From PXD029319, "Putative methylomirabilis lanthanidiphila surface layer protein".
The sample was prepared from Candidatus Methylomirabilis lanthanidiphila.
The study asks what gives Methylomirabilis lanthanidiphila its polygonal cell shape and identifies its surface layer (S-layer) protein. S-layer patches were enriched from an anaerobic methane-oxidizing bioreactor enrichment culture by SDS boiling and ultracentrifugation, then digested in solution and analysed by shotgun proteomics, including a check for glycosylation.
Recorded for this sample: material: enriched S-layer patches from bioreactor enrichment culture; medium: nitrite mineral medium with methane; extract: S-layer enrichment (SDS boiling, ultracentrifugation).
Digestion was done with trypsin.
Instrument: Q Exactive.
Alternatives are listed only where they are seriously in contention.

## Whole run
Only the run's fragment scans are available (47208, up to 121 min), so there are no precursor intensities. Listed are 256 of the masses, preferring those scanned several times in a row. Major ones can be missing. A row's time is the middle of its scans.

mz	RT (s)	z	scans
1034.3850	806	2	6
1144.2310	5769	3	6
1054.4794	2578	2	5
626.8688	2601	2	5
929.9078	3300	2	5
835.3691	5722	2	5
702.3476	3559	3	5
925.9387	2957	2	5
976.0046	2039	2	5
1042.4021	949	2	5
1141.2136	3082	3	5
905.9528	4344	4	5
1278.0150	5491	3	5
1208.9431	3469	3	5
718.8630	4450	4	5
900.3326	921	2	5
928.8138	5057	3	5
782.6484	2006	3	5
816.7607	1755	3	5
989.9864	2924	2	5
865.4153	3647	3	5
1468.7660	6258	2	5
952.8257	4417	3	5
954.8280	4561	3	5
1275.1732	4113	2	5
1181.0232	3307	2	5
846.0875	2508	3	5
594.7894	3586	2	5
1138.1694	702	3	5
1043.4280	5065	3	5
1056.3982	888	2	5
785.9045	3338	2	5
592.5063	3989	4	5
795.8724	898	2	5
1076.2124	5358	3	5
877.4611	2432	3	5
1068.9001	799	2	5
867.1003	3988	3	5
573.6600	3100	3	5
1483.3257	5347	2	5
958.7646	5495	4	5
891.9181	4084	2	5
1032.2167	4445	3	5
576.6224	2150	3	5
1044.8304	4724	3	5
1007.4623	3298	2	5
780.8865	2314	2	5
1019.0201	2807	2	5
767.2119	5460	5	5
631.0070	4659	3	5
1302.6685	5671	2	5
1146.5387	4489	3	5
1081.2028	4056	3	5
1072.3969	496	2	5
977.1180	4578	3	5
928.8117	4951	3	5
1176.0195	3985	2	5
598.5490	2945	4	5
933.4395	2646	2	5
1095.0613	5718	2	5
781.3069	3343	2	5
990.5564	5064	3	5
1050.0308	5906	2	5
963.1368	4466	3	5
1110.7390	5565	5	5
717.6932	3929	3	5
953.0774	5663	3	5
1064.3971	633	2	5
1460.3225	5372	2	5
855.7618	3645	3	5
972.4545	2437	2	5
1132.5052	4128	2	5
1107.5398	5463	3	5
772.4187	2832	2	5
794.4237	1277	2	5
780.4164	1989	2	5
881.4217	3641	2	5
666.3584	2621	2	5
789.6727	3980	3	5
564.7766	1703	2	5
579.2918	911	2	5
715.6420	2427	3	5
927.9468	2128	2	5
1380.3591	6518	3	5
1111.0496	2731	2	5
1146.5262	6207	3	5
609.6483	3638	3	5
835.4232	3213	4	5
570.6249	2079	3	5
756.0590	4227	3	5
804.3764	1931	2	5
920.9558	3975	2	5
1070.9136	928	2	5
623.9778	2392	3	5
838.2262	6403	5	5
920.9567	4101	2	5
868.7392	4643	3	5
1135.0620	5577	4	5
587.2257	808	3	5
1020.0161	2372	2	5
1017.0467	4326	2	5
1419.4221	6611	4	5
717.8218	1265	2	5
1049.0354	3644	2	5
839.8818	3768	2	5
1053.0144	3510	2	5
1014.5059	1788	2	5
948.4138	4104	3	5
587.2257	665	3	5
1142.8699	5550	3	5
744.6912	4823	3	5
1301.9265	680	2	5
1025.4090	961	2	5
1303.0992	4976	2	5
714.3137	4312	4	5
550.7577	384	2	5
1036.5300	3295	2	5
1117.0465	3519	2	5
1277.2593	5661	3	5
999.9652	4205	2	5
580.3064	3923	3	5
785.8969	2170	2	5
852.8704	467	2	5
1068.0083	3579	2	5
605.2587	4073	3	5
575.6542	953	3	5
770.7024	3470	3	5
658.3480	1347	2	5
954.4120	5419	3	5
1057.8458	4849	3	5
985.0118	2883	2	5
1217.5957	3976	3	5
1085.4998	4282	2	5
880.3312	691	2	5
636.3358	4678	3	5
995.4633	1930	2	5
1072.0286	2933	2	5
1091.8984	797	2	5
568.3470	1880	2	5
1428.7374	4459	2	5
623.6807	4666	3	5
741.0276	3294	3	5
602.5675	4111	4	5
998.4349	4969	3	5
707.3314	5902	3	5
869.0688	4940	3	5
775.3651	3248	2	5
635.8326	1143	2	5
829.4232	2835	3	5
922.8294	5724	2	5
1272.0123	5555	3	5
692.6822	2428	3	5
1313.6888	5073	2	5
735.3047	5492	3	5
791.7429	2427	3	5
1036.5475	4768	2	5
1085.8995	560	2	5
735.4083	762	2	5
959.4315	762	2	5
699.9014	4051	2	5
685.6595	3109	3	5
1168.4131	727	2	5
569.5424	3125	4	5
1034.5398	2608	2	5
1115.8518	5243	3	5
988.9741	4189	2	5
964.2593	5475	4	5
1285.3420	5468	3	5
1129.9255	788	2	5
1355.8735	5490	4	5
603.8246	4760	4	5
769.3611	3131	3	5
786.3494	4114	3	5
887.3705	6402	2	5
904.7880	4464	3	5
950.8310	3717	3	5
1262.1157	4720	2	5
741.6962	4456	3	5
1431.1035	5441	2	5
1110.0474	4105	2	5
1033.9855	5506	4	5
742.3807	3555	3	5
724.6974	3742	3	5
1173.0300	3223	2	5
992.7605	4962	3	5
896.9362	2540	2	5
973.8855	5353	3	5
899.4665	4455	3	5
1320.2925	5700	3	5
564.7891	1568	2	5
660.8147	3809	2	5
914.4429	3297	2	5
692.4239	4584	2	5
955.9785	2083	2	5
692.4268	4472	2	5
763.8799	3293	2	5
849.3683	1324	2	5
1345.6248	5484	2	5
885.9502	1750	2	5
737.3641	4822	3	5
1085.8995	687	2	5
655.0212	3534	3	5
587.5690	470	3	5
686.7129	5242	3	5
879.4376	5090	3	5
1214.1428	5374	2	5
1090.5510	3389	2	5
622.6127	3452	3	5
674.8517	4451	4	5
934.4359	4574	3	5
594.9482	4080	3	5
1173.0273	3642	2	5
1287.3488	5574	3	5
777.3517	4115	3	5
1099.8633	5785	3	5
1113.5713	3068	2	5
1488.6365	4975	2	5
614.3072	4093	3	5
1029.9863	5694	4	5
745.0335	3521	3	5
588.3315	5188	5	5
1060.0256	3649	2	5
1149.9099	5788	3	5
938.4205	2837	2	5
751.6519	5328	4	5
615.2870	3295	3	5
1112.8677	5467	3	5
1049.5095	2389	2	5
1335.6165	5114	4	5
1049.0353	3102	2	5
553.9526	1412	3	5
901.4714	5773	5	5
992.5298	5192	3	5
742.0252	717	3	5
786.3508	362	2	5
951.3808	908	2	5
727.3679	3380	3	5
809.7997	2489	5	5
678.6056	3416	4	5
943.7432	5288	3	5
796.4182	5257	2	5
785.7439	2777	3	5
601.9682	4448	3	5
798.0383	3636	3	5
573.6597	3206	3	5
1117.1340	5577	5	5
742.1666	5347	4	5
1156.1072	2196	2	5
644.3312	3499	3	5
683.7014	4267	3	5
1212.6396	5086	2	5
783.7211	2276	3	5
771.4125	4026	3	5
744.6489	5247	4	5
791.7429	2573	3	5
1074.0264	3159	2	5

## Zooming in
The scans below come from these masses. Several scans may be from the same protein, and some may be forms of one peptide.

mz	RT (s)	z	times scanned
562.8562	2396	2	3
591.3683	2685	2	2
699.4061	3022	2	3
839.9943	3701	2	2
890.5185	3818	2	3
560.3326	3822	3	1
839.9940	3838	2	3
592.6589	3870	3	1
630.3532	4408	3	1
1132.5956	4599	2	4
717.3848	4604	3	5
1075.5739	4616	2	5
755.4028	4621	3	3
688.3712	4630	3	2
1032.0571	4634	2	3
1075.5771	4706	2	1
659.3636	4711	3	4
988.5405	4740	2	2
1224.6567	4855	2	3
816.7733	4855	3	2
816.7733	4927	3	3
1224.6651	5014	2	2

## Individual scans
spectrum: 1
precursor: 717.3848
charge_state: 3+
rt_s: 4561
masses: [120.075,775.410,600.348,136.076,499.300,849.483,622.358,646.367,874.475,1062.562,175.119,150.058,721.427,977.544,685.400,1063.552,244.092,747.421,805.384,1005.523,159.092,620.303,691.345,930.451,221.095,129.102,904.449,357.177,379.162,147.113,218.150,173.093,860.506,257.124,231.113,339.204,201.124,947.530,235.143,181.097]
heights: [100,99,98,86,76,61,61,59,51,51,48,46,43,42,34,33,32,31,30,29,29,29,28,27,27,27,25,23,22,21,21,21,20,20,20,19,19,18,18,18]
Interpretation: SSSLLTPGSTLEGAGAVSGFLAK (90%)
From: IPTL-CTERM protein sorting domain-containing protein (MELA_00855, A0A564ZIL9)
Marked peaks: 129.10: y1-H2O | 147.11: y1 | 201.12: y2-NH3 | 218.15: y2 | 244.09: b3-H2O | 257.12: int(GAGA) | 357.18: b4-H2O | 622.36: y6 | 721.43: y7 | 849.48: y9 | 977.54: y11

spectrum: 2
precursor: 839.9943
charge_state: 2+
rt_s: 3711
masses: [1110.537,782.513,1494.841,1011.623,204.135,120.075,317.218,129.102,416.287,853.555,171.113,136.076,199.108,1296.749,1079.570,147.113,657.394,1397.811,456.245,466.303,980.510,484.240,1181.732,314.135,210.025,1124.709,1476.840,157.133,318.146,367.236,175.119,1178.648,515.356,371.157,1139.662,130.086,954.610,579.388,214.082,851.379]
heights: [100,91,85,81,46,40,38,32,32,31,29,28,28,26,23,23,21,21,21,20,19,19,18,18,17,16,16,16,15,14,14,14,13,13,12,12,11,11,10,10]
Interpretation: ALPTDGIGTAPGLVVIGK (99%)
From: IPTL-CTERM protein sorting domain-containing protein (MELA_00855, A0A564ZIL9)
Marked peaks: 129.10: y1-H2O | 130.09: y1-NH3 | 147.11: y1 | 157.13: a2 | 171.11: int(GI) | 199.11: int(PT) | 204.14: y2 | 314.14: int(PTD) | 317.22: y3 | 367.24: int(PGLV) | 371.16: int(PTDG) | 416.29: y4 | 466.30: int(PGLVV) | 484.24: int(PTDGI) | 515.36: y5 | 579.39: int(PGLVVI) | 782.51: y8 | 853.56: y9 | 954.61: y10 | 1011.62: y11 | 1124.71: y12 | 1181.73: y13 | 1296.75: y14 | 1397.81: y15 | 1476.84: y16-H2O | 1494.84: y16

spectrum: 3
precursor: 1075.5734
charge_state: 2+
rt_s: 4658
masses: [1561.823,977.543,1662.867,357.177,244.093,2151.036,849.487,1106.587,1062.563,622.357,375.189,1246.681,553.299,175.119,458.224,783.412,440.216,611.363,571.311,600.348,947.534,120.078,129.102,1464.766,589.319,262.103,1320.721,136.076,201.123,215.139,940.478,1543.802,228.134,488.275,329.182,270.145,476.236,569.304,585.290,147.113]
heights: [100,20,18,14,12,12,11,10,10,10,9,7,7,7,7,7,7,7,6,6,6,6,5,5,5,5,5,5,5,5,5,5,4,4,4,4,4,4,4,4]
The same neutral mass as scan 1, at another charge, but 2 min later. Recurring here: that scan's y1, y6, y9 and y11.
Interpretation: SSSLLTPGSTLEGAGAVSGFLAK (99%)
From: IPTL-CTERM protein sorting domain-containing protein (MELA_00855, A0A564ZIL9)
Marked peaks: 120.08: F immonium | 129.10: y1-H2O | 147.11: y1 | 201.12: y2-NH3 | 215.14: int(LT) | 228.13: int(GAV) | 244.09: b3-H2O | 262.10: b3 | 357.18: b4-H2O | 375.19: b4 | 488.28: b5 | 571.31: b6-H2O | 585.29: int(PGSTLE) | 589.32: b6 | 622.36: y6 | 849.49: y9 | 977.54: y11 | 1106.59: y12 | 1320.72: y14 | 1464.77: y16 | 1543.80: y17-H2O | 1561.82: y17 | 1662.87: y18

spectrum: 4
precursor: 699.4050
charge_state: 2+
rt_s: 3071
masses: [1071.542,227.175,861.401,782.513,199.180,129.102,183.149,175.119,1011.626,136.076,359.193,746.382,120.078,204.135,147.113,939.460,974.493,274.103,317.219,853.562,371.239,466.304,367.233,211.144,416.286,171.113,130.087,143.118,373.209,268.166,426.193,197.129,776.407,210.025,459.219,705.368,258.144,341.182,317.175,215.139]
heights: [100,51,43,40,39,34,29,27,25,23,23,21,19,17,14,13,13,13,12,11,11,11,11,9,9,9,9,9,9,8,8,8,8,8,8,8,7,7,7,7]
Against scan 2, this peptide measures about 281.18 Da lighter. Shared peaks include scan 2's y1, y2, y3, y4, y8, y9 and y11.
Interpretation: TDGIGTAPGLVVIGK (99%)
From: IPTL-CTERM protein sorting domain-containing protein (MELA_00855, A0A564ZIL9)
Marked peaks: 129.10: y1-H2O | 130.09: y1-NH3 | 147.11: y1 | 204.14: y2 | 268.17: int(PGL) | 274.10: b3 | 317.22: y3 | 367.23: int(PGLV) | 416.29: y4 | 426.19: b5-H2O | 466.30: int(PGLVV) | 782.51: y8 | 853.56: y9 | 1011.63: y11

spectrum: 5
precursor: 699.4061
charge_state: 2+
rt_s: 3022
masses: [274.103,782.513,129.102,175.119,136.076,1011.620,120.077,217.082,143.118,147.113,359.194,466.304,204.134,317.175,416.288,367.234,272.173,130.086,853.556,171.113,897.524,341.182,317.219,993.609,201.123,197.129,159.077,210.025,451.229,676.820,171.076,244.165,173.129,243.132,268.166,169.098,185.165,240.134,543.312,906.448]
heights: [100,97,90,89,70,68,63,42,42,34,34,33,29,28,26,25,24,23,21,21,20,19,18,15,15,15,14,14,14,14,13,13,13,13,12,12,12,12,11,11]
The same precursor as scan 4. Shared peaks include scan 4's b3, y1, y2, y3, y4, y8, y9 and y11.
Interpretation: TDGIGTAPGLVVIGK (99%)
From: IPTL-CTERM protein sorting domain-containing protein (MELA_00855, A0A564ZIL9)
Marked peaks: 129.10: y1-H2O | 130.09: y1-NH3 | 147.11: y1 | 204.13: y2 | 217.08: b2 | 268.17: int(PGL) | 274.10: b3 | 317.22: y3 | 367.23: int(PGLV) | 416.29: y4 | 466.30: int(PGLVV) | 782.51: y8 | 853.56: y9 | 993.61: y11-H2O | 1011.62: y11

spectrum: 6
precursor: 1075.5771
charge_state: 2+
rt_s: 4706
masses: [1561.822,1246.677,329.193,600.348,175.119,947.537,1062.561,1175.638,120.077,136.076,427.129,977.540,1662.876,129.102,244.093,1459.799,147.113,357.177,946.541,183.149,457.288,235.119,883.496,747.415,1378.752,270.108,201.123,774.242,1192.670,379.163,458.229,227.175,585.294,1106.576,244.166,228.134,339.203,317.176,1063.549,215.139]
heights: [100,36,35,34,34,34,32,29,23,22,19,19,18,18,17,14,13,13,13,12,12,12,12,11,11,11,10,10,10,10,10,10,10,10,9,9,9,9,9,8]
The same precursor as scan 3. Shared peaks include scan 3's y1, y11, y12, y17 and y18.
Interpretation: SSSLLTPGSTLEGAGAVSGFLAK (60%) or something unlisted (40%)
From: IPTL-CTERM protein sorting domain-containing protein (MELA_00855, A0A564ZIL9), if the peptide is right
Marked peaks: 129.10: y1-H2O | 147.11: y1 | 201.12: y2-NH3 | 228.13: int(GAV) | 244.09: b3-H2O | 357.18: b4-H2O | 977.54: y11 | 1106.58: y12 | 1561.82: y17 | 1662.88: y18

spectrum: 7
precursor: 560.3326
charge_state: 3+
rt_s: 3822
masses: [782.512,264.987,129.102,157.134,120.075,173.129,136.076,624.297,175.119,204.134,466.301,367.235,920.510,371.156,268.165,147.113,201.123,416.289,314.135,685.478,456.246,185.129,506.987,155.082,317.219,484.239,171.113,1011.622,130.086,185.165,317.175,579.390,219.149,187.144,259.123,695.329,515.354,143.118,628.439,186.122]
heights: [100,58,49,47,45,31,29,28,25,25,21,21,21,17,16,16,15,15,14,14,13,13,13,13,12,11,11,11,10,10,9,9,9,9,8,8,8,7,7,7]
The same neutral mass as scan 2, at another charge, but 2 min later. Recurring here: scan 2's y1, y2, y3, y4, y5, y8 and y11.
Interpretation: ALPTDGIGTAPGLVVIGK (99%)
From: IPTL-CTERM protein sorting domain-containing protein (MELA_00855, A0A564ZIL9)
Marked peaks: 129.10: y1-H2O | 130.09: y1-NH3 | 147.11: y1 | 157.13: a2 | 185.13: b2 | 186.12: y2-H2O | 204.13: y2 | 268.17: int(PGL) | 314.14: int(PTD) | 317.22: y3 | 367.24: int(PGLV) | 371.16: int(PTDG) | 416.29: y4 | 466.30: int(PGLVV) | 484.24: int(PTDGI) | 515.35: y5 | 579.39: int(PGLVVI) | 628.44: y6 | 782.51: y8 | 1011.62: y11

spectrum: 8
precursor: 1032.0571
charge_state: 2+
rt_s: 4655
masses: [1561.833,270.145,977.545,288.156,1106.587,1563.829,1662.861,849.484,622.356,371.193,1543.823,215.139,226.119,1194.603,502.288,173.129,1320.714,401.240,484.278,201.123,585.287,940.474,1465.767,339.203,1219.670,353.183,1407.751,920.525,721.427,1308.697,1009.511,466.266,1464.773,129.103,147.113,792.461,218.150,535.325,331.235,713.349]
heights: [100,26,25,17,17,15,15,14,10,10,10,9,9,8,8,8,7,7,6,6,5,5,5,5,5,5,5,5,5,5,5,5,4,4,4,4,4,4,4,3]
Against scan 3, the neutral mass is about 87.03 Da lighter. Shared peaks include scan 3's y6, y9, y11, y12, y14, y16, y17 and y18. Moved by the same mass: scan 3's b4 to 288.16 (b3 here), b5 to 401.24 (b4 here), b6 to 502.29 (b5 here).
Interpretation: SSLLTPGSTLEGAGAVSGFLAK (99%)
From: IPTL-CTERM protein sorting domain-containing protein (MELA_00855, A0A564ZIL9)
Marked peaks: 129.10: y1-H2O | 147.11: y1 | 201.12: y2-NH3 | 215.14: int(LT) | 218.15: y2 | 270.15: b3-H2O | 288.16: b3 | 331.24: y3 | 371.19: int(LEGA) | 401.24: b4 | 484.28: b5-H2O | 502.29: b5 | 535.33: y5 | 585.29: int(PGSTLE) | 622.36: y6 | 721.43: y7 | 792.46: y8 | 849.48: y9 | 920.53: y10 | 977.55: y11 | 1106.59: y12 | 1219.67: y13 | 1320.71: y14 | 1407.75: y15 | 1464.77: y16 | 1465.77: y16 iso1 | 1543.82: y17-H2O | 1561.83: y17 | 1662.86: y18

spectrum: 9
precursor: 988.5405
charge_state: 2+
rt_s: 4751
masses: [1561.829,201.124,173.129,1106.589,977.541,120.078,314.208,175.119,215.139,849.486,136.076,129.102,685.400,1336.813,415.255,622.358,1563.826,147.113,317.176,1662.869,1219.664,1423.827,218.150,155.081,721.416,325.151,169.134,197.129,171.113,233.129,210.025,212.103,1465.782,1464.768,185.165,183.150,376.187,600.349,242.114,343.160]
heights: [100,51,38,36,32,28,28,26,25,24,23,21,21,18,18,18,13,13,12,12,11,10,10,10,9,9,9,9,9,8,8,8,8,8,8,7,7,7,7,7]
Against scan 8, the neutral mass is about 87.03 Da lighter. The peaks in common include scan 8's y6, y9, y11, y12, y13, y16, y17 and y18. Shifted by that mass: that scan's b3 to 201.12 (b2 here), b4 to 314.21 (b3 here), b5 to 415.26 (b4 here).
Interpretation: SLLTPGSTLEGAGAVSGFLAK (99%)
From: IPTL-CTERM protein sorting domain-containing protein (MELA_00855, A0A564ZIL9)
Marked peaks: 129.10: y1-H2O | 147.11: y1 | 155.08: int(PG) | 171.11: int(AV) | 173.13: a2 | 197.13: int(LT-H2O) | 201.12: b2 | 215.14: int(LT) | 218.15: y2 | 242.11: int(PGS) | 314.21: b3 | 343.16: int(TPGS) | 415.26: b4 | 622.36: y6 | 849.49: y9 | 977.54: y11 | 1106.59: y12 | 1219.66: y13 | 1464.77: y16 | 1465.78: y16 iso1 | 1561.83: y17 | 1662.87: y18

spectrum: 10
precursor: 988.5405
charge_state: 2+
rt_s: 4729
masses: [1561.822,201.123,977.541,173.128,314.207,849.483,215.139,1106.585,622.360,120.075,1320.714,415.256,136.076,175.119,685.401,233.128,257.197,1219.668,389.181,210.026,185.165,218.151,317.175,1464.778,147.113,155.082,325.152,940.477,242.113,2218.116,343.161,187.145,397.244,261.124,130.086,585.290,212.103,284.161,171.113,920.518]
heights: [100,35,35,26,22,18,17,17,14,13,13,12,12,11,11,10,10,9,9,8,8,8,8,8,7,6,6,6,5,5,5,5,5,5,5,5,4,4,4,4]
The same precursor as scan 9 and at about the same time. The peaks in common include that scan's y2, y6, y9, y11, y12, y13, y16 and y17.
Interpretation: SLLTPGSTLEGAGAVSGFLAK (99%)
From: IPTL-CTERM protein sorting domain-containing protein (MELA_00855, A0A564ZIL9)
Marked peaks: 130.09: y1-NH3 | 147.11: y1 | 155.08: int(PG) | 171.11: int(AV) | 173.13: a2 | 187.15: int(LT-CO) | 201.12: b2 | 215.14: int(LT) | 218.15: y2 | 242.11: int(PGS) | 314.21: b3 | 343.16: int(TPGS) | 397.24: b4-H2O | 415.26: b4 | 585.29: int(PGSTLE) | 622.36: y6 | 849.48: y9 | 920.52: y10 | 977.54: y11 | 1106.59: y12 | 1219.67: y13 | 1320.71: y14 | 1464.78: y16 | 1561.82: y17

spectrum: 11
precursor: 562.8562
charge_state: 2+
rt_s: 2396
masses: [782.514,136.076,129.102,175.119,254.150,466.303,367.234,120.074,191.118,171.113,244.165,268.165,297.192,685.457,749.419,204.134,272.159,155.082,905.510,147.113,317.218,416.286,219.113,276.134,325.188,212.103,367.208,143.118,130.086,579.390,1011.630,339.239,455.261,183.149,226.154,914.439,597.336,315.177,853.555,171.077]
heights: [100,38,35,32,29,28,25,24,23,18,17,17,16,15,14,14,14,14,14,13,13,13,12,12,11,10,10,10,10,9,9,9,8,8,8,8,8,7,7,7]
Against scan 4, this peptide measures about 273.10 Da lighter. Shared peaks include scan 4's y1, y2, y3, y4, y8 and y9.
Interpretation: IGTAPGLVVIGK (99%)
From: IPTL-CTERM protein sorting domain-containing protein (MELA_00855, A0A564ZIL9)
Marked peaks: 129.10: y1-H2O | 130.09: y1-NH3 | 143.12: a2 | 147.11: y1 | 155.08: int(PG) | 171.11: b2 | 204.13: y2 | 244.17: a3 | 254.15: b3-H2O | 268.17: int(PGL) | 272.16: b3 | 317.22: y3 | 325.19: b4-H2O | 367.23: int(PGLV) | 416.29: y4 | 466.30: int(PGLVV) | 579.39: int(PGLVVI) | 685.46: y7 | 782.51: y8 | 853.56: y9

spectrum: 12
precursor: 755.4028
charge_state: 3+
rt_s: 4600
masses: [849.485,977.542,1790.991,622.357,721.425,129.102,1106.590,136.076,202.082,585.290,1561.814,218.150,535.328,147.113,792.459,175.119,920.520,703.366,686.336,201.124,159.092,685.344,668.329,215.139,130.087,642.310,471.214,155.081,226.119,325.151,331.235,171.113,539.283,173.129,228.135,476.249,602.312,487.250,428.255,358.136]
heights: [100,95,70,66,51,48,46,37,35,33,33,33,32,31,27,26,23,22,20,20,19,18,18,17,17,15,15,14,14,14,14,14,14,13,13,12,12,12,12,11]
Relative to scan 1, the neutral mass is about 114.05 Da heavier. Shared peaks include that scan's y1, y2, y6, y7, y9 and y11.
Interpretation: NSSSLLTPGSTLEGAGAVSGFLAK (99%)
From: IPTL-CTERM protein sorting domain-containing protein (MELA_00855, A0A564ZIL9)
Marked peaks: 129.10: y1-H2O | 130.09: y1-NH3 | 147.11: y1 | 155.08: int(PG) | 171.11: int(AV) | 201.12: y2-NH3 | 202.08: b2 | 215.14: int(LT) | 218.15: y2 | 228.14: int(GAV) | 331.24: y3 | 358.14: b4-H2O | 471.21: b5-H2O | 535.33: y5 | 585.29: b6-NH3 | 602.31: b6 | 622.36: y6 | 685.34: b7-H2O | 686.34: b7-NH3 | 703.37: b7 | 721.43: y7 | 792.46: y8 | 849.49: y9 | 920.52: y10 | 977.54: y11 | 1106.59: y12 | 1561.81: y17

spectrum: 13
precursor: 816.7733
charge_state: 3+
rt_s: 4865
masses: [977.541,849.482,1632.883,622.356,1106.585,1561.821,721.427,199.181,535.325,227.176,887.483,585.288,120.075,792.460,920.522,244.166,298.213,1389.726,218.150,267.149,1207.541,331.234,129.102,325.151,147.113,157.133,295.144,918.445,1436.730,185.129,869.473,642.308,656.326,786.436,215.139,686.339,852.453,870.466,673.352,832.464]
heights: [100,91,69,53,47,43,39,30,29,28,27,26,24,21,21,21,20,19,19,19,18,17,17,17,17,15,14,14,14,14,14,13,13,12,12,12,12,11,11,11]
Compared with scan 12, this peptide measures about 184.11 Da heavier. The peaks in common include that scan's y6, y7, y8, y9, y10, y11, y12 and y17. Shifted by that mass: scan 12's b6 to 786.44 (b8 here), b7 to 887.48 (b9 here).
Interpretation: ALNSSSLLTPGSTLEGAGAVSGFLAK (99%)
From: IPTL-CTERM protein sorting domain-containing protein (MELA_00855, A0A564ZIL9)
Marked peaks: 129.10: y1-H2O | 147.11: y1 | 157.13: a2 | 185.13: b2 | 199.18: int(LL-CO) | 215.14: int(LT) | 218.15: y2 | 227.18: int(LL) | 331.23: y3 | 535.33: y5 | 585.29: int(PGSTLE) | 622.36: y6 | 656.33: b7-NH3 | 673.35: b7 | 721.43: y7 | 786.44: b8 | 792.46: y8 | 832.46: y9-NH3 | 849.48: y9 | 869.47: b9-H2O | 887.48: b9 | 920.52: y10 | 977.54: y11 | 1106.59: y12 | 1389.73: y15-H2O | 1561.82: y17

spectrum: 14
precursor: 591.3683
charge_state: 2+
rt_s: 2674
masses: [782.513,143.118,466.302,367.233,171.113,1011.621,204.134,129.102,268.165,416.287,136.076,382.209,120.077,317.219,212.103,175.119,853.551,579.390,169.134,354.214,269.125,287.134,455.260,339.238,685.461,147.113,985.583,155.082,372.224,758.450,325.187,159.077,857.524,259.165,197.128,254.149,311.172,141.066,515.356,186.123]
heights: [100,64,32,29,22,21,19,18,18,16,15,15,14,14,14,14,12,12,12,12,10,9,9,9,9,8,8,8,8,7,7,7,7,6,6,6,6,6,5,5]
Relative to scan 11, the neutral mass is about 57.02 Da heavier. Recurring here: that scan's y1, y2, y3, y4, y7, y8 and y9.
Interpretation: GIGTAPGLVVIGK (99%)
From: IPTL-CTERM protein sorting domain-containing protein (MELA_00855, A0A564ZIL9)
Marked peaks: 129.10: y1-H2O | 141.07: int(GT-H2O) | 143.12: a2 | 147.11: y1 | 155.08: int(PG) | 159.08: int(GT) | 171.11: b2 | 186.12: y2-H2O | 204.13: y2 | 268.17: int(PGL) | 311.17: b4-H2O | 317.22: y3 | 367.23: int(PGLV) | 382.21: b5-H2O | 416.29: y4 | 466.30: int(PGLVV) | 515.36: y5 | 579.39: int(PGLVVI) | 685.46: y7 | 782.51: y8 | 853.55: y9 | 1011.62: y11

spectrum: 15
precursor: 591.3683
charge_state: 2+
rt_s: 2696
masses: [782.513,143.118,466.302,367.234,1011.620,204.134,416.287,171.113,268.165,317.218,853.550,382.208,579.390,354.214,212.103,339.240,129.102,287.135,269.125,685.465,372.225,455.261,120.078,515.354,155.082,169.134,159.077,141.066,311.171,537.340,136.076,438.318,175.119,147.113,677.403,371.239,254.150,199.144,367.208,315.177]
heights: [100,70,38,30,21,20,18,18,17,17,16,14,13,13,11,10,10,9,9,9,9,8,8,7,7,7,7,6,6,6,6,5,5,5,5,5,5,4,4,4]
Same precursor as scan 14 and at about the same time. Shared peaks include that scan's y2, y3, y4, y5, y7, y8, y9 and y11.
Interpretation: GIGTAPGLVVIGK (99%)
From: IPTL-CTERM protein sorting domain-containing protein (MELA_00855, A0A564ZIL9)
Marked peaks: 129.10: y1-H2O | 141.07: int(GT-H2O) | 143.12: a2 | 147.11: y1 | 155.08: int(PG) | 159.08: int(GT) | 171.11: b2 | 199.14: int(VV) | 204.13: y2 | 268.17: int(PGL) | 311.17: b4-H2O | 317.22: y3 | 367.23: int(PGLV) | 382.21: b5-H2O | 416.29: y4 | 466.30: int(PGLVV) | 515.35: y5 | 579.39: int(PGLVVI) | 685.47: y7 | 782.51: y8 | 853.55: y9 | 1011.62: y11

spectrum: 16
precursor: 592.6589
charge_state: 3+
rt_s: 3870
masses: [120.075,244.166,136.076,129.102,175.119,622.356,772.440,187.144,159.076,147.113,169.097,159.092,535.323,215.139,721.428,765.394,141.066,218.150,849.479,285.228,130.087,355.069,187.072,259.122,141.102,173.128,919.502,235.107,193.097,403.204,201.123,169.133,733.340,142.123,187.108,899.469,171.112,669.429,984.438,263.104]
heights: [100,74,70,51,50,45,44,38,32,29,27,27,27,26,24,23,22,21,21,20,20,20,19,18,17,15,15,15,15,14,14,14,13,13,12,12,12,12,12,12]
Relative to scan 9, the neutral mass is about 200.11 Da lighter. Recurring here: scan 9's y1, y2, y6 and y9. Shifted by that mass: scan 9's b4 to 215.14 (b2 here).
Interpretation: LTPGSTLEGAGAVSGFLAK (90%)
From: IPTL-CTERM protein sorting domain-containing protein (MELA_00855, A0A564ZIL9)
Marked peaks: 129.10: y1-H2O | 130.09: y1-NH3 | 147.11: y1 | 187.14: a2 | 201.12: y2-NH3 | 215.14: b2 | 218.15: y2 | 535.32: y5 | 622.36: y6 | 721.43: y7 | 849.48: y9

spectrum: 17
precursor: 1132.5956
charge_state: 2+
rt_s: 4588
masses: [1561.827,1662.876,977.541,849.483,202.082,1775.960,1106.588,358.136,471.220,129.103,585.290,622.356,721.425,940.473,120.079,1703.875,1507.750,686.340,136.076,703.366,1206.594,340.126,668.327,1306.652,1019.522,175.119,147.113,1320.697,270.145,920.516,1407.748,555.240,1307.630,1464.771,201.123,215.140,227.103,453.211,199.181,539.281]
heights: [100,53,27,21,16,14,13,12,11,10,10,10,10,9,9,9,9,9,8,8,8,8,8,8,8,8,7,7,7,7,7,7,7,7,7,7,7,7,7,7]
Same neutral mass as scan 12, in a different charge state and at about the same time. The peaks in common include scan 12's y1, y6, y7, y9, y10, y11, y12 and y17.
Interpretation: NSSSLLTPGSTLEGAGAVSGFLAK (99%)
From: IPTL-CTERM protein sorting domain-containing protein (MELA_00855, A0A564ZIL9)
Marked peaks: 120.08: F immonium | 129.10: y1-H2O | 147.11: y1 | 201.12: y2-NH3 | 202.08: b2 | 215.14: int(LT) | 358.14: b4-H2O | 471.22: b5-H2O | 585.29: b6-NH3 | 622.36: y6 | 686.34: b7-NH3 | 703.37: b7 | 721.43: y7 | 849.48: y9 | 920.52: y10 | 977.54: y11 | 1106.59: y12 | 1407.75: y15 | 1464.77: y16 | 1561.83: y17 | 1662.88: y18 | 1775.96: y19

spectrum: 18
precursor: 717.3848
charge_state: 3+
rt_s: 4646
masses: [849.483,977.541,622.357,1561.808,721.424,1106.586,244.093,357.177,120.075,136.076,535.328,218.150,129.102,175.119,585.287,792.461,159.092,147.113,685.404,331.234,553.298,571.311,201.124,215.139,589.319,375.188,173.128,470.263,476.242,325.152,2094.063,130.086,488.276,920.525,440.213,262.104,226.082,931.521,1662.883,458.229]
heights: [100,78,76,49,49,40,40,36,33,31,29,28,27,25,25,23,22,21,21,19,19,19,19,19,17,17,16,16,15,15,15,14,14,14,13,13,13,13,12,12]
The same precursor as scan 1. Shared peaks include that scan's y1, y2, y6, y7, y9 and y11.
Interpretation: SSSLLTPGSTLEGAGAVSGFLAK (99%)
From: IPTL-CTERM protein sorting domain-containing protein (MELA_00855, A0A564ZIL9)
Marked peaks: 129.10: y1-H2O | 130.09: y1-NH3 | 147.11: y1 | 201.12: y2-NH3 | 215.14: int(LT) | 218.15: y2 | 244.09: b3-H2O | 262.10: b3 | 331.23: y3 | 357.18: b4-H2O | 375.19: b4 | 470.26: b5-H2O | 488.28: b5 | 535.33: y5 | 571.31: b6-H2O | 585.29: int(PGSTLE) | 589.32: b6 | 622.36: y6 | 721.42: y7 | 792.46: y8 | 849.48: y9 | 920.53: y10 | 977.54: y11 | 1106.59: y12 | 1662.88: y18

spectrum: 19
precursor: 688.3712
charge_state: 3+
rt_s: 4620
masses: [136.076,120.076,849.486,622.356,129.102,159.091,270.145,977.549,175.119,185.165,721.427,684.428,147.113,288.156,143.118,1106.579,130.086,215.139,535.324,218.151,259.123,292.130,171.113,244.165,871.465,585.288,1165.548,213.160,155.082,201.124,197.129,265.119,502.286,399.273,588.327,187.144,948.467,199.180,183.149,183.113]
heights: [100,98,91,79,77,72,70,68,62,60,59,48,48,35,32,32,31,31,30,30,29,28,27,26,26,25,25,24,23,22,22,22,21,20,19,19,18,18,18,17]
The same neutral mass as scan 8, in a different charge state. Shared peaks include scan 8's y1, y2, y5, y6, y7, y9, y11 and y12.
Interpretation: SSLLTPGSTLEGAGAVSGFLAK (90%)
From: IPTL-CTERM protein sorting domain-containing protein (MELA_00855, A0A564ZIL9)
Marked peaks: 129.10: y1-H2O | 130.09: y1-NH3 | 147.11: y1 | 201.12: y2-NH3 | 218.15: y2 | 270.15: b3-H2O | 288.16: b3 | 292.13: int(SGF) | 502.29: b5 | 535.32: y5 | 585.29: int(PGSTLE) | 622.36: y6 | 721.43: y7 | 849.49: y9 | 977.55: y11 | 1106.58: y12

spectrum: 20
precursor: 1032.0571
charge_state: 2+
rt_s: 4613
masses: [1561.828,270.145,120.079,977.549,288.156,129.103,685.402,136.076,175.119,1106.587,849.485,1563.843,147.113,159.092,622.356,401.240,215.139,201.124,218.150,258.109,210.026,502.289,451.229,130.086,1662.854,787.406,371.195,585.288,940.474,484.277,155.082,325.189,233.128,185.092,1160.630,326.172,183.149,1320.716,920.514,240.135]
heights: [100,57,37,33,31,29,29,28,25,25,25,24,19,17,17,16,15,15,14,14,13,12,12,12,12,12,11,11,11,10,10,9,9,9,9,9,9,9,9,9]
The same precursor as scan 8. Recurring here: scan 8's y6, y9, y10, y11, y12, y14, y17 and y18.
Interpretation: SSLLTPGSTLEGAGAVSGFLAK (99%)
From: IPTL-CTERM protein sorting domain-containing protein (MELA_00855, A0A564ZIL9)
Marked peaks: 120.08: F immonium | 129.10: y1-H2O | 130.09: y1-NH3 | 147.11: y1 | 155.08: int(PG) | 201.12: y2-NH3 | 215.14: int(LT) | 218.15: y2 | 258.11: int(EGA) | 270.15: b3-H2O | 288.16: b3 | 371.20: int(LEGA) | 401.24: b4 | 484.28: b5-H2O | 502.29: b5 | 585.29: int(PGSTLE) | 622.36: y6 | 849.49: y9 | 920.51: y10 | 977.55: y11 | 1106.59: y12 | 1320.72: y14 | 1561.83: y17 | 1662.85: y18

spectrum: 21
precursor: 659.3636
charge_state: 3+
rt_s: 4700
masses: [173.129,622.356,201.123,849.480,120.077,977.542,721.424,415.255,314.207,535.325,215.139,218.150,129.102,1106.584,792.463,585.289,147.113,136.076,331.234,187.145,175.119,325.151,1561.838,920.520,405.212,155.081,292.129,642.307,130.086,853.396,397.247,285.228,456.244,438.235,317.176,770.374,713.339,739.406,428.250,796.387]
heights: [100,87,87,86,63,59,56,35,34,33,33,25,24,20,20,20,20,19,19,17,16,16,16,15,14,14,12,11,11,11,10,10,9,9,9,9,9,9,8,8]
Same neutral mass as scan 9, in a different charge state. Shared peaks include scan 9's b3, b4, y1, y2, y6, y9, y11 and y12.
Interpretation: SLLTPGSTLEGAGAVSGFLAK (99%)
From: IPTL-CTERM protein sorting domain-containing protein (MELA_00855, A0A564ZIL9)
Marked peaks: 129.10: y1-H2O | 130.09: y1-NH3 | 147.11: y1 | 155.08: int(PG) | 173.13: a2 | 187.15: int(LT-CO) | 201.12: b2 | 215.14: int(LT) | 218.15: y2 | 292.13: int(SGF) | 314.21: b3 | 331.23: y3 | 397.25: b4-H2O | 405.21: int(SGFL) | 415.26: b4 | 456.24: int(PGSTL) | 535.33: y5 | 585.29: int(PGSTLE) | 622.36: y6 | 721.42: y7 | 739.41: b8-H2O | 792.46: y8 | 849.48: y9 | 920.52: y10 | 977.54: y11 | 1106.58: y12

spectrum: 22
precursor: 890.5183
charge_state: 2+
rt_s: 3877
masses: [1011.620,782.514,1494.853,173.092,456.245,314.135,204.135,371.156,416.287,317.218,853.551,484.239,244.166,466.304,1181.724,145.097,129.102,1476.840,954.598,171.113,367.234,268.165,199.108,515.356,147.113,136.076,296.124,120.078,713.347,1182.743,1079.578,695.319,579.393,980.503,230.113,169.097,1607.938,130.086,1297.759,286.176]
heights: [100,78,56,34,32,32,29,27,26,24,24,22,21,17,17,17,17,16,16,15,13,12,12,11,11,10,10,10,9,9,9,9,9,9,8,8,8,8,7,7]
Compared with scan 7, this peptide measures about 101.05 Da heavier. The peaks in common include that scan's y1, y2, y3, y4, y5, y8 and y11. Shifted by that mass: that scan's b2 to 286.18 (b3 here).
Interpretation: TALPTDGIGTAPGLVVIGK (99%)
From: IPTL-CTERM protein sorting domain-containing protein (MELA_00855, A0A564ZIL9)
Marked peaks: 129.10: y1-H2O | 130.09: y1-NH3 | 145.10: a2 | 147.11: y1 | 169.10: int(AP) | 171.11: int(GI) | 173.09: b2 | 199.11: int(PT) | 204.14: y2 | 230.11: int(GTA) | 268.17: b3-H2O | 286.18: b3 | 296.12: int(PTD-H2O) | 314.14: int(PTD) | 317.22: y3 | 367.23: int(PGLV) | 371.16: int(PTDG) | 416.29: y4 | 466.30: int(PGLVV) | 484.24: int(PTDGI) | 515.36: y5 | 782.51: y8 | 853.55: y9 | 954.60: y10 | 980.50: b11-H2O | 1011.62: y11 | 1181.72: y13 | 1476.84: y16-H2O | 1494.85: y16 | 1607.94: y17

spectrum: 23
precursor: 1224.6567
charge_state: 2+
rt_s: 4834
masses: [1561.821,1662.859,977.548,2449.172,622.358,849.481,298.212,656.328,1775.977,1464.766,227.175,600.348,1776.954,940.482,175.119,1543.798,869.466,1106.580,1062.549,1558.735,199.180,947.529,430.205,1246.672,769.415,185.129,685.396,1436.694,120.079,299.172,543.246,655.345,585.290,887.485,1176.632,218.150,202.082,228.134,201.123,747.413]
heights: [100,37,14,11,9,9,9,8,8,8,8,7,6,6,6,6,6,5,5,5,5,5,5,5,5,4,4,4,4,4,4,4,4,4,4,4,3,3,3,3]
The same neutral mass as scan 13, in a different charge state. Shared peaks include that scan's b2, b9, y2, y6, y9, y11, y12 and y17.
Interpretation: ALNSSSLLTPGSTLEGAGAVSGFLAK (90%)
From: IPTL-CTERM protein sorting domain-containing protein (MELA_00855, A0A564ZIL9)
Marked peaks: 120.08: F immonium | 185.13: b2 | 199.18: int(LL-CO) | 201.12: y2-NH3 | 202.08: int(NS) | 218.15: y2 | 227.18: int(LL) | 228.13: int(LN) | 299.17: b3 | 543.25: b6-NH3 | 585.29: int(PGSTLE) | 622.36: y6 | 655.35: b7-H2O | 656.33: b7-NH3 | 769.42: b8-NH3 | 849.48: y9 | 869.47: b9-H2O | 887.49: b9 | 977.55: y11 | 1106.58: y12 | 1464.77: y16 | 1543.80: y17-H2O | 1561.82: y17 | 1662.86: y18 | 1775.98: y19

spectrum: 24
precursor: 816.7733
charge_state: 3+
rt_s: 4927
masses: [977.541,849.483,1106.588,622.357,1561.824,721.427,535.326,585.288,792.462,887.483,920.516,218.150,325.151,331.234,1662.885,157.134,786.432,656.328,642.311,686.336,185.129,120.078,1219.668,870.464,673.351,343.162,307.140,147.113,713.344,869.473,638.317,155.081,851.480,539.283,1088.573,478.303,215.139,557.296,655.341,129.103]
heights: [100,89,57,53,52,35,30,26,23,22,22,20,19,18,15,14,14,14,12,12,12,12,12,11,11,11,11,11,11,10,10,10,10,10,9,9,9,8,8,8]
Same precursor as scan 13. The peaks in common include scan 13's y6, y7, y8, y9, y10, y11, y12 and y17.
Interpretation: ALNSSSLLTPGSTLEGAGAVSGFLAK (99%)
From: IPTL-CTERM protein sorting domain-containing protein (MELA_00855, A0A564ZIL9)
Marked peaks: 129.10: y1-H2O | 147.11: y1 | 155.08: int(PG) | 157.13: a2 | 185.13: b2 | 215.14: int(LT) | 218.15: y2 | 331.23: y3 | 343.16: int(TPGS) | 478.30: y4 | 535.33: y5 | 585.29: int(PGSTLE) | 622.36: y6 | 655.34: b7-H2O | 656.33: b7-NH3 | 673.35: b7 | 721.43: y7 | 786.43: b8 | 792.46: y8 | 849.48: y9 | 869.47: b9-H2O | 870.46: b9-NH3 | 887.48: b9 | 920.52: y10 | 977.54: y11 | 1088.57: y12-H2O | 1106.59: y12 | 1219.67: y13 | 1561.82: y17 | 1662.89: y18

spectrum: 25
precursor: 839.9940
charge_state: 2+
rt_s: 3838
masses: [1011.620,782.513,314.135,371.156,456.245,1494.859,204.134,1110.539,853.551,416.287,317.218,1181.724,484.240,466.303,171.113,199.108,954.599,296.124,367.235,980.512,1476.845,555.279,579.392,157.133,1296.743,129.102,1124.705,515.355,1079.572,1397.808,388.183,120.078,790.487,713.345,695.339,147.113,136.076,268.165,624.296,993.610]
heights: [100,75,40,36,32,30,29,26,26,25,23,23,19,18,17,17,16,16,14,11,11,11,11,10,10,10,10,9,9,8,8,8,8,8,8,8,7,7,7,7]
Same precursor as scan 2, but 2 min later. The peaks in common include that scan's y9, y10, y11, y12, y13, y14, y15 and y16.
Interpretation: ALPTDGIGTAPGLVVIGK (99%)
From: IPTL-CTERM protein sorting domain-containing protein (MELA_00855, A0A564ZIL9)
Marked peaks: 129.10: y1-H2O | 147.11: y1 | 157.13: a2 | 171.11: int(GI) | 199.11: int(PT) | 204.13: y2 | 268.17: int(PGL) | 296.12: int(PTD-H2O) | 314.14: int(PTD) | 317.22: y3 | 367.24: int(PGLV) | 371.16: int(PTDG) | 416.29: y4 | 466.30: int(PGLVV) | 484.24: int(PTDGI) | 515.36: y5 | 555.28: b6 | 782.51: y8 | 853.55: y9 | 954.60: y10 | 993.61: y11-H2O | 1011.62: y11 | 1124.71: y12 | 1181.72: y13 | 1296.74: y14 | 1397.81: y15 | 1476.85: y16-H2O | 1494.86: y16

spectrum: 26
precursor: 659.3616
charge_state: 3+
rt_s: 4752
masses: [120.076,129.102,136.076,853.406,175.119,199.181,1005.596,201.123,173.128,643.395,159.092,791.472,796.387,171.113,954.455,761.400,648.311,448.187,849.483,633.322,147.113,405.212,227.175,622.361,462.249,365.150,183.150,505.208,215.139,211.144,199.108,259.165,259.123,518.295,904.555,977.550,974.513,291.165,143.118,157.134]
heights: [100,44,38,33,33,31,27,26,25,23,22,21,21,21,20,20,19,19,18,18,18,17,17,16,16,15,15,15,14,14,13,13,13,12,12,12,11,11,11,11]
The same neutral mass as scan 9, at another charge and at about the same time. The peaks in common include that scan's b2, y1, y6, y9 and y11.
Interpretation: SLLTPGSTLEGAGAVSGFLAK (85%) or something unlisted (15%)
From: IPTL-CTERM protein sorting domain-containing protein (MELA_00855, A0A564ZIL9)
Marked peaks: 129.10: y1-H2O | 147.11: y1 | 173.13: a2 | 201.12: b2 | 518.30: y5-NH3 | 622.36: y6 | 849.48: y9 | 977.55: y11

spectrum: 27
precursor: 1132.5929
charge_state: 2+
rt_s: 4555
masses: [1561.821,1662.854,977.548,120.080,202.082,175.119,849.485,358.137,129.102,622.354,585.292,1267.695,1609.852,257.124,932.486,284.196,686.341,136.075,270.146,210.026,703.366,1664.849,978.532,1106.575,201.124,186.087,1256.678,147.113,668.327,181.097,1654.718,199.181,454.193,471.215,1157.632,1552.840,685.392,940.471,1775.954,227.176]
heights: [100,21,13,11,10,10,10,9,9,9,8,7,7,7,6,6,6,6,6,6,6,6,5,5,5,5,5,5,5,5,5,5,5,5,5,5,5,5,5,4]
The same precursor as scan 17. Recurring here: scan 17's y1, y6, y9, y11, y12, y17, y18 and y19.
Interpretation: NSSSLLTPGSTLEGAGAVSGFLAK (90%)
From: IPTL-CTERM protein sorting domain-containing protein (MELA_00855, A0A564ZIL9)
Marked peaks: 120.08: F immonium | 129.10: y1-H2O | 147.11: y1 | 186.09: int(GAG) | 199.18: int(LL-CO) | 201.12: y2-NH3 | 202.08: b2 | 227.18: int(LL) | 257.12: int(GAGA) | 358.14: b4-H2O | 471.22: b5-H2O | 585.29: b6-NH3 | 622.35: y6 | 686.34: b7-NH3 | 703.37: b7 | 849.49: y9 | 977.55: y11 | 1106.58: y12 | 1561.82: y17 | 1662.85: y18 | 1775.95: y19

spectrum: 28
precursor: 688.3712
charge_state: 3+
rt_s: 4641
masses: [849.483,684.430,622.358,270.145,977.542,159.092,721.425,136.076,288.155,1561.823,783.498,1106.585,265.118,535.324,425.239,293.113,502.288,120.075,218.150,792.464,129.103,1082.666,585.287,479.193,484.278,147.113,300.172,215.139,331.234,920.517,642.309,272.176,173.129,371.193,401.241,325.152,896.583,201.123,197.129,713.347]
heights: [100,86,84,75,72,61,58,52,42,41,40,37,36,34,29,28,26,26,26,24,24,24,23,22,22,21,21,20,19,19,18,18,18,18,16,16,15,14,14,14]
Same precursor as scan 19 and at about the same time. Shared peaks include that scan's y1, y2, y5, y6, y7, y9, y11 and y12.
Interpretation: SSLLTPGSTLEGAGAVSGFLAK (99%)
From: IPTL-CTERM protein sorting domain-containing protein (MELA_00855, A0A564ZIL9)
Marked peaks: 129.10: y1-H2O | 147.11: y1 | 197.13: int(LT-H2O) | 201.12: y2-NH3 | 215.14: int(LT) | 218.15: y2 | 270.15: b3-H2O | 288.16: b3 | 331.23: y3 | 371.19: int(LEGA) | 401.24: b4 | 484.28: b5-H2O | 502.29: b5 | 535.32: y5 | 585.29: int(PGSTLE) | 622.36: y6 | 721.43: y7 | 792.46: y8 | 849.48: y9 | 920.52: y10 | 977.54: y11 | 1106.59: y12 | 1561.82: y17

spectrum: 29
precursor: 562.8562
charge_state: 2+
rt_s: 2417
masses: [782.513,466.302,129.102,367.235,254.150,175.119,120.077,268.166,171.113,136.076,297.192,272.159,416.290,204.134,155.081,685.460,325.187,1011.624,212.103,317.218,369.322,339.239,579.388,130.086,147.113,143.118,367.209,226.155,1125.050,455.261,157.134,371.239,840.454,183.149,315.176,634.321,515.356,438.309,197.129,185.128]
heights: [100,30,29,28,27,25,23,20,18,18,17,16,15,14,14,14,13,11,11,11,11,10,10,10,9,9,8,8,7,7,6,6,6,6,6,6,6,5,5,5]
Same precursor as scan 11 and at about the same time. Recurring here: scan 11's b2, b3, y1, y2, y3, y4, y7 and y8.
Interpretation: IGTAPGLVVIGK (99%)
From: IPTL-CTERM protein sorting domain-containing protein (MELA_00855, A0A564ZIL9)
Marked peaks: 129.10: y1-H2O | 130.09: y1-NH3 | 143.12: a2 | 147.11: y1 | 155.08: int(PG) | 171.11: b2 | 204.13: y2 | 254.15: b3-H2O | 268.17: int(PGL) | 272.16: b3 | 317.22: y3 | 325.19: b4-H2O | 367.24: int(PGLV) | 416.29: y4 | 466.30: int(PGLVV) | 515.36: y5 | 579.39: int(PGLVVI) | 685.46: y7 | 782.51: y8 | 1011.62: y11

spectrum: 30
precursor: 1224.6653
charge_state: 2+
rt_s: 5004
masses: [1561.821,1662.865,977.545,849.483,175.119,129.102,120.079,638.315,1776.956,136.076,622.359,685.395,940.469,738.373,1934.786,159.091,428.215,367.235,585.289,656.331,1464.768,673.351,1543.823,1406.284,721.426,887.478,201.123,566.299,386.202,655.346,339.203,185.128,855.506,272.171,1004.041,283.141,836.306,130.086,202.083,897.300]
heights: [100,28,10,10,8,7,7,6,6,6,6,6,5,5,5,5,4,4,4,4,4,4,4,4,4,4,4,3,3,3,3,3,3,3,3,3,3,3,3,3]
Same precursor as scan 23, but 3 min later. Shared peaks include scan 23's b2, b9, y6, y9, y11, y16, y17 and y18.
Interpretation: ALNSSSLLTPGSTLEGAGAVSGFLAK (90%)
From: IPTL-CTERM protein sorting domain-containing protein (MELA_00855, A0A564ZIL9)
Marked peaks: 120.08: F immonium | 129.10: y1-H2O | 130.09: y1-NH3 | 185.13: b2 | 201.12: y2-NH3 | 202.08: int(NS) | 386.20: b4 | 585.29: int(PGSTLE) | 622.36: y6 | 655.35: b7-H2O | 656.33: b7-NH3 | 673.35: b7 | 721.43: y7 | 849.48: y9 | 887.48: b9 | 977.55: y11 | 1464.77: y16 | 1543.82: y17-H2O | 1561.82: y17 | 1662.87: y18

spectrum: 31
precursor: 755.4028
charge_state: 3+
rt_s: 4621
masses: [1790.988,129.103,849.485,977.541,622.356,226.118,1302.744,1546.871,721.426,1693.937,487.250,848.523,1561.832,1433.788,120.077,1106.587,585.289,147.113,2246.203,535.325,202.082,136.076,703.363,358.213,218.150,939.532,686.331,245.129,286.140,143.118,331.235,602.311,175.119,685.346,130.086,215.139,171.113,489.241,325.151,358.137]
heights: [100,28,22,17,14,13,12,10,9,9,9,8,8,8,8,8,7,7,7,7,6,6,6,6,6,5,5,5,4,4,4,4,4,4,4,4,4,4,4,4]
Same precursor as scan 12 and at about the same time. Recurring here: scan 12's y3, y5, y6, y7, y9, y11, y12 and y17.
Interpretation: NSSSLLTPGSTLEGAGAVSGFLAK (99%)
From: IPTL-CTERM protein sorting domain-containing protein (MELA_00855, A0A564ZIL9)
Marked peaks: 129.10: y1-H2O | 130.09: y1-NH3 | 147.11: y1 | 202.08: b2 | 218.15: y2 | 331.24: y3 | 358.14: b4-H2O | 535.33: y5 | 585.29: b6-NH3 | 602.31: b6 | 622.36: y6 | 685.35: b7-H2O | 686.33: b7-NH3 | 703.36: b7 | 721.43: y7 | 849.49: y9 | 977.54: y11 | 1106.59: y12 | 1561.83: y17

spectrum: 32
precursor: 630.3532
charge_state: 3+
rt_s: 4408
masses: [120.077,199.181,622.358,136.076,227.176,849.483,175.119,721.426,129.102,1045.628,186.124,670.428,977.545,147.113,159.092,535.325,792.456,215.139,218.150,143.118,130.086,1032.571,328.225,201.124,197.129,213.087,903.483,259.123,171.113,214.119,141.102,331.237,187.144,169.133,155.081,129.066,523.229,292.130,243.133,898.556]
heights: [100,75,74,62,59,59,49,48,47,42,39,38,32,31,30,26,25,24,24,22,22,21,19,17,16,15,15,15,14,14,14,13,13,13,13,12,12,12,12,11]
Against scan 26, the neutral mass is about 87.03 Da lighter. Shared peaks include scan 26's y1, y6, y9 and y11.
Interpretation: LLTPGSTLEGAGAVSGFLAK (99%)
From: IPTL-CTERM protein sorting domain-containing protein (MELA_00855, A0A564ZIL9)
Marked peaks: 129.07: int(GA) | 129.10: y1-H2O | 130.09: y1-NH3 | 143.12: int(AV-CO) | 147.11: y1 | 155.08: int(PG) | 171.11: int(AV) | 187.14: int(LT-CO) | 197.13: int(LT-H2O) | 199.18: a2 | 201.12: y2-NH3 | 215.14: int(LT) | 218.15: y2 | 227.18: b2 | 243.13: int(LE) | 292.13: int(SGF) | 328.23: b3 | 331.24: y3 | 535.33: y5 | 622.36: y6 | 721.43: y7 | 792.46: y8 | 849.48: y9 | 977.55: y11

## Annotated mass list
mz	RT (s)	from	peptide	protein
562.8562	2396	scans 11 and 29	IGTAPGLVVIGK	IPTL-CTERM protein sorting domain-containing protein (A0A564ZIL9)
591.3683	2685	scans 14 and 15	GIGTAPGLVVIGK	IPTL-CTERM protein sorting domain-containing protein (A0A564ZIL9)
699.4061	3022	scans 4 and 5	TDGIGTAPGLVVIGK	IPTL-CTERM protein sorting domain-containing protein (A0A564ZIL9)
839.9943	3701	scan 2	ALPTDGIGTAPGLVVIGK	IPTL-CTERM protein sorting domain-containing protein (A0A564ZIL9)
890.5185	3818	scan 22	TALPTDGIGTAPGLVVIGK	IPTL-CTERM protein sorting domain-containing protein (A0A564ZIL9)
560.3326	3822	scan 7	ALPTDGIGTAPGLVVIGK	IPTL-CTERM protein sorting domain-containing protein (A0A564ZIL9)
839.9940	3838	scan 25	ALPTDGIGTAPGLVVIGK	IPTL-CTERM protein sorting domain-containing protein (A0A564ZIL9)
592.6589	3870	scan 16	LTPGSTLEGAGAVSGFLAK	IPTL-CTERM protein sorting domain-containing protein (A0A564ZIL9)
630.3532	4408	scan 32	LLTPGSTLEGAGAVSGFLAK	IPTL-CTERM protein sorting domain-containing protein (A0A564ZIL9)
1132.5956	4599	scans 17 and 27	NSSSLLTPGSTLEGAGAVSGFLAK	IPTL-CTERM protein sorting domain-containing protein (A0A564ZIL9)
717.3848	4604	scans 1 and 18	SSSLLTPGSTLEGAGAVSGFLAK	IPTL-CTERM protein sorting domain-containing protein (A0A564ZIL9)
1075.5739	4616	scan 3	SSSLLTPGSTLEGAGAVSGFLAK	IPTL-CTERM protein sorting domain-containing protein (A0A564ZIL9)
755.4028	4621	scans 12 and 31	NSSSLLTPGSTLEGAGAVSGFLAK	IPTL-CTERM protein sorting domain-containing protein (A0A564ZIL9)
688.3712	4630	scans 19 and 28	SSLLTPGSTLEGAGAVSGFLAK	IPTL-CTERM protein sorting domain-containing protein (A0A564ZIL9)
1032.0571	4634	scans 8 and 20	SSLLTPGSTLEGAGAVSGFLAK	IPTL-CTERM protein sorting domain-containing protein (A0A564ZIL9)
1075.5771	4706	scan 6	SSSLLTPGSTLEGAGAVSGFLAK (uncertain)	IPTL-CTERM protein sorting domain-containing protein (A0A564ZIL9), if the peptide is right
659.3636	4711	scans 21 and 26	SLLTPGSTLEGAGAVSGFLAK	IPTL-CTERM protein sorting domain-containing protein (A0A564ZIL9)
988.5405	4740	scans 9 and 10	SLLTPGSTLEGAGAVSGFLAK	IPTL-CTERM protein sorting domain-containing protein (A0A564ZIL9)
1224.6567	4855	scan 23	ALNSSSLLTPGSTLEGAGAVSGFLAK	IPTL-CTERM protein sorting domain-containing protein (A0A564ZIL9)
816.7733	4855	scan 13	ALNSSSLLTPGSTLEGAGAVSGFLAK	IPTL-CTERM protein sorting domain-containing protein (A0A564ZIL9)
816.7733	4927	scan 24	ALNSSSLLTPGSTLEGAGAVSGFLAK	IPTL-CTERM protein sorting domain-containing protein (A0A564ZIL9)
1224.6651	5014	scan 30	ALNSSSLLTPGSTLEGAGAVSGFLAK	IPTL-CTERM protein sorting domain-containing protein (A0A564ZIL9)

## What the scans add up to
- Scans 1, 2, 3, 4, 5, 7, 8, 9, 10, 11, 12, 13, 14, 15, 16, 17, 18, 19, 20, 21, 22, 23, 24, 25, 26, 27, 28, 29, 30, 31 and 32: 12 peptides of IPTL-CTERM protein sorting domain-containing protein (MELA_00855, A0A564ZIL9). These scans cover residues 187-205 and 210-235 of its 316 residues. Scan 6 may belong here too.